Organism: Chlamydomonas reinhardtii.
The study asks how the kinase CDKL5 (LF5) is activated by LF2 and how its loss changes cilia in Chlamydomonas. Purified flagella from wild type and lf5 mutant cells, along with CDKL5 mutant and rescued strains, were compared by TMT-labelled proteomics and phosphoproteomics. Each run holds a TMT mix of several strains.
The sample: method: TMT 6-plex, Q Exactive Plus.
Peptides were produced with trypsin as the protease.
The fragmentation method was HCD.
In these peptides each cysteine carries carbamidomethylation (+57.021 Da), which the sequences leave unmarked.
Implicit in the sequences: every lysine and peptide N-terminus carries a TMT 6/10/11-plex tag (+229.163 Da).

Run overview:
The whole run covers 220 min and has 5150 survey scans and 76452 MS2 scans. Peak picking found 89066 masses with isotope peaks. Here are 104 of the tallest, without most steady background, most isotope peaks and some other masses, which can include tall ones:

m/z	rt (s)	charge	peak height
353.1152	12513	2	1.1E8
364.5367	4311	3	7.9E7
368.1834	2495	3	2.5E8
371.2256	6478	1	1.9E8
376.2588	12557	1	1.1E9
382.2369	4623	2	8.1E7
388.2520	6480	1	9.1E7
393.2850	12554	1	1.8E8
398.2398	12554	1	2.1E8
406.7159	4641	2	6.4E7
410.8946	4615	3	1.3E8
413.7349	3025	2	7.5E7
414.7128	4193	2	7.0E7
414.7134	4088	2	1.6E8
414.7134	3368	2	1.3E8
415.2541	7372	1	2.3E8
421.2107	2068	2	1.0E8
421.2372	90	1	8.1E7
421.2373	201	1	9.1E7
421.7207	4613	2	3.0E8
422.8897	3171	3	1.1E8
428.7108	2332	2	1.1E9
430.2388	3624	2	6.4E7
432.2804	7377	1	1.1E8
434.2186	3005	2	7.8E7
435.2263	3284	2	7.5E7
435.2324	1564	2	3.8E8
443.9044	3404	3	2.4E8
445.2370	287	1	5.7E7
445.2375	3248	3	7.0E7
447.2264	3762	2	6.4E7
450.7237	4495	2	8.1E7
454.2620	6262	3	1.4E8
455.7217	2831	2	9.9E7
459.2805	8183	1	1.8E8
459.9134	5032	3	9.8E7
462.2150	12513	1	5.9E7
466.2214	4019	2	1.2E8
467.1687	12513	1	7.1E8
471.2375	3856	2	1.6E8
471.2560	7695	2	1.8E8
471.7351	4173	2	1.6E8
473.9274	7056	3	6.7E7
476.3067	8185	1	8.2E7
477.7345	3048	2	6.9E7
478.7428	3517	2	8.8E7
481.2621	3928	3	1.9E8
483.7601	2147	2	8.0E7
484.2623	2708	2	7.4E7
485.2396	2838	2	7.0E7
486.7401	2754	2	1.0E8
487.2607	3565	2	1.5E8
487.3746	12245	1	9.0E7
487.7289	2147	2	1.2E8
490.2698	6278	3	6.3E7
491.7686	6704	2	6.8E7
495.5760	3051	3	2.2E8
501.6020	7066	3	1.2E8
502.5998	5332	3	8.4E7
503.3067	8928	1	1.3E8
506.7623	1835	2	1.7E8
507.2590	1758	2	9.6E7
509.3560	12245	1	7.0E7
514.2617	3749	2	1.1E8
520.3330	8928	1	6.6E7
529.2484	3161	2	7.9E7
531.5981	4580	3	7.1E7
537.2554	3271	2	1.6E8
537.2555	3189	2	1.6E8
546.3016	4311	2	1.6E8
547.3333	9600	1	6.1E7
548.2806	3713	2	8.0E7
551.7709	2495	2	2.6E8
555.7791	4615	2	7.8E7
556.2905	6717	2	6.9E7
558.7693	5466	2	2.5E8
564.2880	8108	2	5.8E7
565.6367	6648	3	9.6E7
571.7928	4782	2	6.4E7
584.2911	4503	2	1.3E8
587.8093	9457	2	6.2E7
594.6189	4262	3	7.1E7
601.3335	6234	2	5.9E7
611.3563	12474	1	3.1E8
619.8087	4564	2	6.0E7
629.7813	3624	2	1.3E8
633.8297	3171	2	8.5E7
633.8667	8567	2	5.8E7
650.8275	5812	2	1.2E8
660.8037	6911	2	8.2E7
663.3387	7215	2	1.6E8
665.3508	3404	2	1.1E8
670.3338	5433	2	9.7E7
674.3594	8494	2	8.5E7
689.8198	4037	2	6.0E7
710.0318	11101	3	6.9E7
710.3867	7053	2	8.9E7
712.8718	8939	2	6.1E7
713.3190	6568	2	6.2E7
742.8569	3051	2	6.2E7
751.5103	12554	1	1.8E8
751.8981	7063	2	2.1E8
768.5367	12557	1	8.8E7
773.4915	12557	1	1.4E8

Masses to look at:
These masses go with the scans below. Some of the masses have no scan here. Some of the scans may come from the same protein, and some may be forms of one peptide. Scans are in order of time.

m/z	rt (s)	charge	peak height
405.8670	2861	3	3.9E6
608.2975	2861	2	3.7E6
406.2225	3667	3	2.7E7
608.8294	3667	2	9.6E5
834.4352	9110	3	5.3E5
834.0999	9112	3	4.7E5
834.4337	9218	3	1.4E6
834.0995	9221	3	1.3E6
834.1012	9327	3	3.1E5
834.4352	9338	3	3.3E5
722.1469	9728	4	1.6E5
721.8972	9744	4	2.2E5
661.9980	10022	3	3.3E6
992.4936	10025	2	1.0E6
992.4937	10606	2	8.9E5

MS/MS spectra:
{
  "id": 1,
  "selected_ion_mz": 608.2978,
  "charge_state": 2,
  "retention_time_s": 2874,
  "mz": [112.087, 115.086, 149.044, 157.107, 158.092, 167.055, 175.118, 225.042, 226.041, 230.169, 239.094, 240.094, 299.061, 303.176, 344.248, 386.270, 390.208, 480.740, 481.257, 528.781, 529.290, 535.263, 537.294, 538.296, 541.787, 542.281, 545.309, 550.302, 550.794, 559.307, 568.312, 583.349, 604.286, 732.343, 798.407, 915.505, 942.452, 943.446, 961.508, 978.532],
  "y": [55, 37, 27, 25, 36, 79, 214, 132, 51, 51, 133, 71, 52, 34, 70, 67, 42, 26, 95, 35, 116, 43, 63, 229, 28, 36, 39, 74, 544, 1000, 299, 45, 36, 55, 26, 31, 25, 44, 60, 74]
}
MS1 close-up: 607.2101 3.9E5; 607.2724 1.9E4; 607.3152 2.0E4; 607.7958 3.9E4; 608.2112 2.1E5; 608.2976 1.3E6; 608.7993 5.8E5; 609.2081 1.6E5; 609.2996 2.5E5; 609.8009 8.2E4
Fragment annotation: y1 +R (175.118), y2 +Q (303.176), y4 +MT (535.263), b1 +R (386.270), y1-H2O (157.107), y1-NH3 (158.092), y5-H3PO4 (604.286), y6-H3PO4 (732.343), b3-H3PO4 (583.349), parent-H3PO4++ (559.307), immonium R-NH3 (112.087), cleaved tag (230.169)
Candidate peptides: {"RQS[Phospho]MTQR": 0.90}
Source protein: Ion transport domain-containing protein (CHLRE_09g390578v5, A0A2K3DE40)

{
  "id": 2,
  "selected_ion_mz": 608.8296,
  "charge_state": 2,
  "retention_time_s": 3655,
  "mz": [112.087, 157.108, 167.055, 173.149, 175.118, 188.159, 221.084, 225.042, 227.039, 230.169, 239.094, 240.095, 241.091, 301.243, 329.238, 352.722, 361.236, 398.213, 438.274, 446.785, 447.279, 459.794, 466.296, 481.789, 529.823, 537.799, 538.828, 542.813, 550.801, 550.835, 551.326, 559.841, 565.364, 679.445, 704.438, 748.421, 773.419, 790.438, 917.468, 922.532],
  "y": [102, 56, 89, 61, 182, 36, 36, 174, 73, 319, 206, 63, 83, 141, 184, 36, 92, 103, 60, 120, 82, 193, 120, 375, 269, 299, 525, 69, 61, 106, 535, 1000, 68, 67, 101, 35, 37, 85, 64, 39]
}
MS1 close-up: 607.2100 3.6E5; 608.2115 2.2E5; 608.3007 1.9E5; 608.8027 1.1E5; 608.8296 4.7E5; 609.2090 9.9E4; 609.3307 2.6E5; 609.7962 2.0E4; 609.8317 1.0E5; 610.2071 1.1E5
Fragment annotation: y1 +R (175.118), b1 +V (329.238), b2 +H (466.296), b3 +V (565.364), b4++ +R (361.236), b6++ +PG (438.274), y1-H2O (157.108), y4-H3PO4 (398.213), y7-H3PO4 (790.438), b4-NH3 (704.438), b4-NH3++ (352.722), a1 (301.243), parent-H3PO4++ (559.841), immonium R-NH3 (112.087), cleaved tag (230.169)
Candidate peptides: {"VHVRPGS[Phospho]R": 0.99}
Source protein: Uncharacterized protein (CHLRE_07g350350v5, A8IU61)

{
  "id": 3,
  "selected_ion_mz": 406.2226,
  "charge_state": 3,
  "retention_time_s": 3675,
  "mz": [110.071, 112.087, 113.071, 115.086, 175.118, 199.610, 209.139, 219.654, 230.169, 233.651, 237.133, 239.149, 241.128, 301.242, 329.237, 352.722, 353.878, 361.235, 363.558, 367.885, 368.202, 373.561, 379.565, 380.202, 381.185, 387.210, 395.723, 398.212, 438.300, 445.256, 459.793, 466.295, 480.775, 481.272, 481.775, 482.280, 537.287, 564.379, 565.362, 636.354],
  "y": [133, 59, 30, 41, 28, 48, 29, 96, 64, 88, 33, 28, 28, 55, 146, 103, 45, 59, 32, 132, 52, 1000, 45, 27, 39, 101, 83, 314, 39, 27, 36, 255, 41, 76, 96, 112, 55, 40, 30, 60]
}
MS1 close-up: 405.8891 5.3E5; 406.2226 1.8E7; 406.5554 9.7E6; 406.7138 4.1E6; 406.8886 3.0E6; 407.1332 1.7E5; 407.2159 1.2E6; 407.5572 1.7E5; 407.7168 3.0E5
The same neutral mass as scan 2, in a different charge state and at about the same time. The peaks in common include that scan's b1, b2, b3, b4++ and y1.
Fragment annotation: y1 +R (175.118), b1 +V (329.237), b2 +H (466.295), b2++ (233.651), b3 +V (565.362), b4++ +R (361.235), y4-H3PO4 (398.212), y4-H3PO4++ (199.610), y7-H3PO4++ (395.723), b4-NH3++ (352.722), a1 (301.242), a2 (438.300), parent-H3PO4+++ (373.561), internal-HV-CO (209.139), internal-HV (237.133), immonium H (110.071), immonium R-NH3 (112.087), cleaved tag (230.169)
Candidate peptides: {"VHVRPGS[Phospho]R": 0.99}
Source protein: Uncharacterized protein (CHLRE_07g350350v5, A8IU61)

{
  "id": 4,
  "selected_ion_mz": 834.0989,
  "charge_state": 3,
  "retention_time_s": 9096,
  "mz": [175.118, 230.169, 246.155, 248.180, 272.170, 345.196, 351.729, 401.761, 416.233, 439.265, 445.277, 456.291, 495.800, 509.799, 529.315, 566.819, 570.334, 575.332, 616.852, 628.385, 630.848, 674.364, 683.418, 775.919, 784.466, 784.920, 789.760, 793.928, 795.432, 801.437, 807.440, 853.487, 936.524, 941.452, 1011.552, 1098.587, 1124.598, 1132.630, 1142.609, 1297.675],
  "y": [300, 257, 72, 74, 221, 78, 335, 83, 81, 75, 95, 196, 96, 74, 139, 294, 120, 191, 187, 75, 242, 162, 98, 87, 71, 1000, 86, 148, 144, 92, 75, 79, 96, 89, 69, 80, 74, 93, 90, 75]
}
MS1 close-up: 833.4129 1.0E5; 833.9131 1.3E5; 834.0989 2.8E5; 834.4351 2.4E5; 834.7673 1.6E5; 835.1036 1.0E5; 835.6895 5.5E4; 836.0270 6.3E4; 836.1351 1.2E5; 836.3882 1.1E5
Fragment annotation: y1 +R (175.118), y2 +A (246.155), y4 +PL (456.291), y5 +N (570.334), y6 +L (683.418), y7 +T (784.466), b2++ +KD (351.729), b6++ (509.799), b7 +N (1132.630), b7++ (566.819), b8++ +Q (630.848), b9++ +S (674.364), y4-NH3 (439.265), y8-H3PO4 (853.487), y11-H3PO4 (1142.609), parent-H3PO4+++ (801.437), cleaved tag (230.169)
Candidate peptides: {"KDGASTNQSTTS[Phospho]TLNPLAR": 0.80, "KDGASTNQSTT[Phospho]STLNPLAR": 0.10, "KDGASTNQST[Phospho]TSTLNPLAR": 0.05}
Source protein: Ion transport domain-containing protein (CHLRE_09g390578v5, A0A2K3DE40)

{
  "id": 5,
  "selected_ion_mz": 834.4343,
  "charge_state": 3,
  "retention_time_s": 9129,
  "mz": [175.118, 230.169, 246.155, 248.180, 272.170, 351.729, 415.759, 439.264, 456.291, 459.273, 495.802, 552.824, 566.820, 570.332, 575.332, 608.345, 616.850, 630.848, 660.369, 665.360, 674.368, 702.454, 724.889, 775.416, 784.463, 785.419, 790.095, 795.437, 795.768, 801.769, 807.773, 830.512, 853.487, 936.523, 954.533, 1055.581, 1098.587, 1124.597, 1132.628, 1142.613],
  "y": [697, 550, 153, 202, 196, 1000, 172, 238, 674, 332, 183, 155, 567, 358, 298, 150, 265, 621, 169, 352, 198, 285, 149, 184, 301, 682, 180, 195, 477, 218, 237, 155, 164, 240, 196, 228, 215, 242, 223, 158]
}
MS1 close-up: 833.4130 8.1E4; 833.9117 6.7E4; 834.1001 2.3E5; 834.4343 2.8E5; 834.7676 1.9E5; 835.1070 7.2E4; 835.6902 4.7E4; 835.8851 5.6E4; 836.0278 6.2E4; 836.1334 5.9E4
Fragment annotation: y1 +R (175.118), y2 +A (246.155), y4 +PL (456.291), y5 +N (570.332), y7 +TL (784.463), b2 +KD (702.454), b2++ (351.729), b4 +GA (830.512), b4++ (415.759), b5++ +S (459.273), b7 +TN (1132.628), b7++ (566.820), b8++ +Q (630.848), b9++ +S (674.368), b10++ +T (724.889), b11++ +T (775.416), y4-NH3 (439.264), y8-H3PO4 (853.487), y9-H3PO4 (954.533), y10-H3PO4 (1055.581), y11-H3PO4 (1142.613), b9-H2O++ (665.360), cleaved tag (230.169)
Candidate peptides: {"KDGASTNQSTTS[Phospho]TLNPLAR isolated at M+1": 0.90, "KDGASTNQSTTST[Phospho]LNPLAR isolated at M+1": 0.05}
Source protein: Ion transport domain-containing protein (CHLRE_09g390578v5, A0A2K3DE40)

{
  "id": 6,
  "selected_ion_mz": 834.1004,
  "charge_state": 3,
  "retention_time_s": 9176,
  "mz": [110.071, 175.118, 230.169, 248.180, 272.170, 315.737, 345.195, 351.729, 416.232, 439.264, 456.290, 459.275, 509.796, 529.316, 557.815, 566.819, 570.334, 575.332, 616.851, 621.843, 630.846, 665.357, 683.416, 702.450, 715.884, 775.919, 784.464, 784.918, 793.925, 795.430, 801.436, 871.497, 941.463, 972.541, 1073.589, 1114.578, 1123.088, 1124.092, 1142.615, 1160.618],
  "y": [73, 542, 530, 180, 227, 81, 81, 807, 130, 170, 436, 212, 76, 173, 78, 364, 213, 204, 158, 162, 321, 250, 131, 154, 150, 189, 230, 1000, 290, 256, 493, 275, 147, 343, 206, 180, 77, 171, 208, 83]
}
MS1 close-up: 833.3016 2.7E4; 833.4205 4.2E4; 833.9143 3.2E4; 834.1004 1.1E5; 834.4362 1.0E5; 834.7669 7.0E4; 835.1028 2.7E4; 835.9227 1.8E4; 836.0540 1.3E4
Fragment annotation: y1 +R (175.118), y4 +PLA (456.290), y5 +N (570.334), y6 +L (683.416), y7 +T (784.464), y8 +S (871.497), y9 +T (972.541), y10 +T (1073.589), b2 +KD (702.450), b2++ (351.729), b5++ +GAS (459.275), b6++ +T (509.796), b7++ +N (566.819), b8++ +Q (630.846), y4-NH3 (439.264), y11-H3PO4 (1142.615), b7-H2O++ (557.815), b8-H2O++ (621.843), b9-H3PO4++ (665.357), b10-H3PO4++ (715.884), parent-H3PO4+++ (801.436), cleaved tag (230.169)
Candidate peptides: {"KDGASTNQS[Phospho]TTSTLNPLAR": 0.80, "KDGAST[Phospho]NQSTTSTLNPLAR": 0.15}
Source protein: Ion transport domain-containing protein (CHLRE_09g390578v5, A0A2K3DE40)

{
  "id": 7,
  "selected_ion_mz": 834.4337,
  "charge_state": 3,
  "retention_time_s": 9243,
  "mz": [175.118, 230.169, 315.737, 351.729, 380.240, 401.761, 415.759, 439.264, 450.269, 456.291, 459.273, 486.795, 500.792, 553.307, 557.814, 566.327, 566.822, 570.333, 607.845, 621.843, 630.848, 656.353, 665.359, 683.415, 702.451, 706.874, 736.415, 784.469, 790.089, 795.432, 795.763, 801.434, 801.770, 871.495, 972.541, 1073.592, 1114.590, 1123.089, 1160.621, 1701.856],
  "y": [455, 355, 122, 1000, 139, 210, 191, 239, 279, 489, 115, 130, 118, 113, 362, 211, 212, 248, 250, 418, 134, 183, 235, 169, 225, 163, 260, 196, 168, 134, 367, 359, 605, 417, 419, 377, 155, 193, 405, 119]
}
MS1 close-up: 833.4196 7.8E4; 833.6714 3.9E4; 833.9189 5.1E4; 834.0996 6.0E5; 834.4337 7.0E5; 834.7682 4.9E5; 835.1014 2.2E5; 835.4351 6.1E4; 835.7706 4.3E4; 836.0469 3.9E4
Fragment annotation: y1 +R (175.118), y4 +PLA (456.291), y5 +N (570.333), y6 +L (683.415), y7 +T (784.469), y8 +S (871.495), y9 +T (972.541), y10 +T (1073.592), y11 +S (1160.621), b2 +KD (702.451), b2++ (351.729), b3++ +G (380.240), b4++ +A (415.759), y4-NH3 (439.264), y5-NH3 (553.307), b5-H3PO4++ (450.269), b6-H3PO4++ (500.792), b7-H3PO4++ (557.814), b8-H3PO4++ (621.843), b9-H3PO4++ (665.359), b18-H3PO4++ (1114.590), parent-H3PO4+++ (801.434), cleaved tag (230.169), parent-H3PO4+++ isotope (801.770)
Candidate peptides: {"KDGAS[Phospho]TNQSTTSTLNPLAR isolated at M+1": 0.60, "KDGAST[Phospho]NQSTTSTLNPLAR isolated at M+1": 0.35}
Source protein: Ion transport domain-containing protein (CHLRE_09g390578v5, A0A2K3DE40)

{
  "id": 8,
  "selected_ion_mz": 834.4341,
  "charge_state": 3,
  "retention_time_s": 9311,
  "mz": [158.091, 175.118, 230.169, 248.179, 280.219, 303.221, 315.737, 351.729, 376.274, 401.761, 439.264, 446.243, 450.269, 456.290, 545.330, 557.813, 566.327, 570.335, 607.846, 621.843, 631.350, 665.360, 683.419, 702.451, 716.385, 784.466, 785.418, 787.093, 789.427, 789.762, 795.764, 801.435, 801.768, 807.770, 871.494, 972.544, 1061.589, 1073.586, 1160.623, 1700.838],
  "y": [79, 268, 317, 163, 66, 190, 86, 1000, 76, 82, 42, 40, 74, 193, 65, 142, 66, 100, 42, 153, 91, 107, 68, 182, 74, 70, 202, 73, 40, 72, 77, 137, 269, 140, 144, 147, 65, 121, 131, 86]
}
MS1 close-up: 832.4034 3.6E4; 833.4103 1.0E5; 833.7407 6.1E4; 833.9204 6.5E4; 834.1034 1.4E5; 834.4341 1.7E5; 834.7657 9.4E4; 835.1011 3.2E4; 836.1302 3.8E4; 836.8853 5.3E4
Fragment annotation: y1 +R (175.118), y4 +PLA (456.290), y5 +N (570.335), y6 +L (683.419), y7 +T (784.466), y8 +S (871.494), y9 +T (972.544), y10 +T (1073.586), y11 +S (1160.623), b2 +KD (702.451), b2++ (351.729), y1-NH3 (158.091), y4-NH3 (439.264), y17-H3PO4 (1700.838), b5-H3PO4++ (450.269), b7-H3PO4++ (557.813), b8-H3PO4++ (621.843), b9-H3PO4++ (665.360), parent-H3PO4+++ (801.435), cleaved tag (230.169), parent-H3PO4+++ isotope (801.768)
Candidate peptides: {"KDGAS[Phospho]TNQSTTSTLNPLAR isolated at M+1": 0.95}
Source protein: Ion transport domain-containing protein (CHLRE_09g390578v5, A0A2K3DE40)

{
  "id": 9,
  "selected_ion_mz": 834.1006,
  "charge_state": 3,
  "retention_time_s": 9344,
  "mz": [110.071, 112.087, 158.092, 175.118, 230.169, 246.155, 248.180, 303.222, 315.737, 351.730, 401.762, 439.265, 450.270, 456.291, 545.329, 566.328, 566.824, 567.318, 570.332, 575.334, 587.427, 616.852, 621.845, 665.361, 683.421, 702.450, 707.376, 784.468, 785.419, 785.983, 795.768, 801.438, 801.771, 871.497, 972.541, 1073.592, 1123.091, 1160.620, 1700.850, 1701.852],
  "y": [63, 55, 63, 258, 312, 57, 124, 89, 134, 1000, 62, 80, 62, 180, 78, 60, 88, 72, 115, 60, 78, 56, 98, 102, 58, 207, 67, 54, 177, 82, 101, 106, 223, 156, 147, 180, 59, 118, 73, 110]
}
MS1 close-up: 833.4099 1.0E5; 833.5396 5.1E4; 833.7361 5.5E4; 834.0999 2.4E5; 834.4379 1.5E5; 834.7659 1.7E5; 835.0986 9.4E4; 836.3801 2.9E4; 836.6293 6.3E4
Fragment annotation: y1 +R (175.118), y2 +A (246.155), y4 +PL (456.291), y5 +N (570.332), y6 +L (683.421), y7 +T (784.468), y8 +S (871.497), y9 +T (972.541), y10 +T (1073.592), y11 +S (1160.620), b1 +K (587.427), b2 +D (702.450), b2++ (351.730), y1-NH3 (158.092), y4-NH3 (439.265), y17-H3PO4 (1700.850), b5-H3PO4++ (450.270), b8-H3PO4++ (621.845), b9-H3PO4++ (665.361), parent-H3PO4+++ (801.438), immonium R-NH3 (112.087), cleaved tag (230.169), parent-H3PO4+++ isotope (801.771), y17-H3PO4 isotope (1701.852)
Candidate peptides: {"KDGAS[Phospho]TNQSTTSTLNPLAR": 0.95}
Source protein: Ion transport domain-containing protein (CHLRE_09g390578v5, A0A2K3DE40)

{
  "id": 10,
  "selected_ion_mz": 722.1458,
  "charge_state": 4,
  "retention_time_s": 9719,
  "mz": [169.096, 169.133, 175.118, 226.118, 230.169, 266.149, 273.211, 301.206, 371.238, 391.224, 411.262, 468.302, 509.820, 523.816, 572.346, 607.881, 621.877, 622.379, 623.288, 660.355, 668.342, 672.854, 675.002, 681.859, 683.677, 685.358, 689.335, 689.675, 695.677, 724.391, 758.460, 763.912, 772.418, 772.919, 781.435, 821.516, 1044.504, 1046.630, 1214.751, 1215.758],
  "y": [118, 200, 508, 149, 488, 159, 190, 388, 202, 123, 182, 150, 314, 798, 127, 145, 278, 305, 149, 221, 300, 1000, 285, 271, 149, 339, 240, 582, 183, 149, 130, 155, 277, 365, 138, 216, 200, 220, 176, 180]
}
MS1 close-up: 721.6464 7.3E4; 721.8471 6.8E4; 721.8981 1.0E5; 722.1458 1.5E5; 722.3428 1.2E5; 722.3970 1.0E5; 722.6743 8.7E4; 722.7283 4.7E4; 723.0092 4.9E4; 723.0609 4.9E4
Fragment annotation: y1 +R (175.118), y3 +PV (371.238), b6 (821.516), b6++ (411.262), b8 +PQ (1046.630), b8++ (523.816), b9++ +P (572.346), b10++ +V (621.877), y8-H3PO4 (781.435), y8-H3PO4++ (391.224), y12-H2O++ (623.288), y16-H3PO4++ (772.418), internal-PPA (266.149), cleaved tag (230.169), b10++ isotope (622.379), y16-H3PO4++ isotope (772.919)
Candidate peptides: {"RPPVAAPQPVPPALTAPDGAGRS[Phospho]PVR isolated at M+2": 0.90}
Source protein: Uncharacterized protein (CHLRE_07g350350v5, A8IU61)

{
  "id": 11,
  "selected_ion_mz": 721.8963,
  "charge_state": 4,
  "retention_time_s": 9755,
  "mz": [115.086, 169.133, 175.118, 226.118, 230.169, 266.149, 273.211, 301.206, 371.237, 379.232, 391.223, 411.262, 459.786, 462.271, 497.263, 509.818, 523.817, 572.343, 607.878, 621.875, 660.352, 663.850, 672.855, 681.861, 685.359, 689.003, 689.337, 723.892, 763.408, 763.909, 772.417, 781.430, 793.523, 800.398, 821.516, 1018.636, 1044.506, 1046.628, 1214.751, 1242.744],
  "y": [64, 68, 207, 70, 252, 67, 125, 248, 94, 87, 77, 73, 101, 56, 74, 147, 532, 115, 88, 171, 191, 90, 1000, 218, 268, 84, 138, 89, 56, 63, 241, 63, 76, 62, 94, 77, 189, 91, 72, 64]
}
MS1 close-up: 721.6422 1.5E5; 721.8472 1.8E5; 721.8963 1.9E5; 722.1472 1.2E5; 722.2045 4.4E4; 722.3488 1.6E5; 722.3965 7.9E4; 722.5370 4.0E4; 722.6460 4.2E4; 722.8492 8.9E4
Fragment annotation: y1 +R (175.118), y3 +PV (371.237), b6 (821.516), b6++ (411.262), b7++ +P (459.786), b8 +Q (1046.628), b8++ (523.817), b9++ +P (572.343), b10 +V (1242.744), b10++ (621.875), y8-H3PO4 (781.430), y8-H3PO4++ (391.223), y10-H3PO4++ (497.263), y15-H3PO4++ (723.892), y16-H3PO4++ (772.417), a6 (793.523), a8 (1018.636), a10 (1214.751), internal-PPA (266.149), internal-PPAL (379.232), internal-PVPPA (462.271), cleaved tag (230.169)
Candidate peptides: {"RPPVAAPQPVPPALTAPDGAGRS[Phospho]PVR isolated at M+1": 0.90}
Source protein: Uncharacterized protein (CHLRE_07g350350v5, A8IU61)

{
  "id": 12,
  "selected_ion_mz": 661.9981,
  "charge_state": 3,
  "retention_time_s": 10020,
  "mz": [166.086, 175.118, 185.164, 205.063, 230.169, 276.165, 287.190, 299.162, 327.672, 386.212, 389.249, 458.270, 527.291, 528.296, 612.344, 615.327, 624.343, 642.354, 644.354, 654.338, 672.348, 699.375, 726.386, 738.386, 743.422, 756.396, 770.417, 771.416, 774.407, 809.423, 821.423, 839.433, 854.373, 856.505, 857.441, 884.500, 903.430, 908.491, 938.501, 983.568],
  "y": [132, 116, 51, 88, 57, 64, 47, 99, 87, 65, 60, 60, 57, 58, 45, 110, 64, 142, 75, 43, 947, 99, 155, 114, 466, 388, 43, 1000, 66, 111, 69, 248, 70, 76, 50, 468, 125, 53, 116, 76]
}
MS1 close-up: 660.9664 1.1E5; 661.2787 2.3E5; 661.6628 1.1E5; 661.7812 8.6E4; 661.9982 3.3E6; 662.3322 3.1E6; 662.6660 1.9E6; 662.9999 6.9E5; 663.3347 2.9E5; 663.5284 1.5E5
Fragment annotation: y1 +R (175.118), y2 +T (276.165), y3 +L (389.249), y8 (854.373), b1 +G (287.190), b4 +PSG (528.296), b5 +S (615.327), b6 +G (672.348), b7 +V (771.416), b8 +L (884.500), b9 +V (983.568), y4-H3PO4 (458.270), y6-H3PO4 (642.354), y7-H3PO4 (699.375), y8-H3PO4 (756.396), y9-H3PO4 (903.430), b6-H2O (654.338), a6 (644.354), a7 (743.422), a8 (856.505), internal-M[Oxidation]G (205.063), cleaved tag (230.169)
Candidate peptides: {"GPSGSGVLVM[Oxidation]GGPSS[Phospho]LTR": 0.85, "GPSGSGVLVM[Oxidation]GGPS[Phospho]SLTR": 0.10}
Source protein: Ion transport domain-containing protein (CHLRE_09g390578v5, A0A2K3DE40)

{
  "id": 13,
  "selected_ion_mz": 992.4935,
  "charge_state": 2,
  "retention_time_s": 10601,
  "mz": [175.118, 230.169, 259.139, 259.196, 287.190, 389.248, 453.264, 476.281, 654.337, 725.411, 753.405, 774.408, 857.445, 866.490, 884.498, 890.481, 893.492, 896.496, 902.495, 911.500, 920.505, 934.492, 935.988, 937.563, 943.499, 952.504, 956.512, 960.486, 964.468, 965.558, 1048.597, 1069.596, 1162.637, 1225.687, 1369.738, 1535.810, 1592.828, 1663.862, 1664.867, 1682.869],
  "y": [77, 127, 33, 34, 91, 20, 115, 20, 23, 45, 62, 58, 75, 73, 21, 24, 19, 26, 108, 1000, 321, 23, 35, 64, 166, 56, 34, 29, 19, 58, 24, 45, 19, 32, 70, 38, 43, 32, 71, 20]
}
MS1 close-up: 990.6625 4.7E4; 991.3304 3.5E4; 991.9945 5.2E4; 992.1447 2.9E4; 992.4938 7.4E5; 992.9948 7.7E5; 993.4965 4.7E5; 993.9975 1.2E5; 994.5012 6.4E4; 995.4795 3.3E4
Same neutral mass as scan 12, at another charge, but 10 min later. A modification may sit on another residue here, which would move the fragments between the two sites. The peaks in common include that scan's b1, y1 and y3.
Fragment annotation: y1 +R (175.118), y3 +LT (389.248), y4 +S (476.281), y8 (774.408), b1 +G (287.190), b8 (964.468), y2-NH3 (259.139), y9-CH4SO (857.445), y10-CH4SO (956.512), y11-CH4SO (1069.596), y13-CH4SO (1225.687), y15-CH4SO (1369.738), b3-H3PO4 (453.264), b6-H3PO4 (654.337), b7-H3PO4 (753.405), b8-H3PO4 (866.490), b9-H3PO4 (965.558), a1 (259.196), parent-H3PO4++ (943.499), parent-CH4SO++ (960.486), cleaved tag (230.169)
Candidate peptides: {"GPS[Phospho]GSGVLVM[Oxidation]GGPSSLTR": 0.80, "GPSGS[Phospho]GVLVM[Oxidation]GGPSSLTR": 0.15}
Source protein: Ion transport domain-containing protein (CHLRE_09g390578v5, A0A2K3DE40)

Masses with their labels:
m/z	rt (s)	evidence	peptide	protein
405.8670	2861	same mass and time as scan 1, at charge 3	RQS[Phospho]MTQR	Ion transport domain-containing protein (A0A2K3DE40)
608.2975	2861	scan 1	RQS[Phospho]MTQR	Ion transport domain-containing protein (A0A2K3DE40)
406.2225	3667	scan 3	VHVRPGS[Phospho]R	Uncharacterized protein (A8IU61)
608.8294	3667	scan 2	VHVRPGS[Phospho]R	Uncharacterized protein (A8IU61)
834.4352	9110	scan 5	KDGASTNQSTTS[Phospho]TLNPLAR isolated at M+1 (site uncertain)	Ion transport domain-containing protein (A0A2K3DE40)
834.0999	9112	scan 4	KDGASTNQSTTS[Phospho]TLNPLAR (site uncertain)	Ion transport domain-containing protein (A0A2K3DE40)
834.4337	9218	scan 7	KDGAS[Phospho]TNQSTTSTLNPLAR isolated at M+1 (site uncertain)	Ion transport domain-containing protein (A0A2K3DE40)
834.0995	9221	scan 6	KDGASTNQS[Phospho]TTSTLNPLAR (site uncertain)	Ion transport domain-containing protein (A0A2K3DE40)
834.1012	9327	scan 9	KDGAS[Phospho]TNQSTTSTLNPLAR	Ion transport domain-containing protein (A0A2K3DE40)
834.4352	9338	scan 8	KDGAS[Phospho]TNQSTTSTLNPLAR isolated at M+1	Ion transport domain-containing protein (A0A2K3DE40)
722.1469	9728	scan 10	RPPVAAPQPVPPALTAPDGAGRS[Phospho]PVR isolated at M+2	Uncharacterized protein (A8IU61)
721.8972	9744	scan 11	RPPVAAPQPVPPALTAPDGAGRS[Phospho]PVR isolated at M+1	Uncharacterized protein (A8IU61)
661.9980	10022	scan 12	GPSGSGVLVM[Oxidation]GGPSS[Phospho]LTR (site uncertain)	Ion transport domain-containing protein (A0A2K3DE40)
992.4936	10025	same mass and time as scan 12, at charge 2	GPSGSGVLVM[Oxidation]GGPSS[Phospho]LTR (site uncertain)	Ion transport domain-containing protein (A0A2K3DE40)
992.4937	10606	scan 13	GPS[Phospho]GSGVLVM[Oxidation]GGPSSLTR (site uncertain)	Ion transport domain-containing protein (A0A2K3DE40)

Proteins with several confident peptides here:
- Scans 1, 4, 5, 6, 7, 8, 9, 12 and 13: 3 peptides of Ion transport domain-containing protein (CHLRE_09g390578v5, A0A2K3DE40). These scans cover residues 1099-1117, 1201-1207 and 1374-1391 of its 1404 residues.
- Scans 2, 3, 10 and 11: 2 peptides of Uncharacterized protein (CHLRE_07g350350v5, A8IU61). These scans cover residues 1001-1026 and 1068-1075 of its 1301 residues.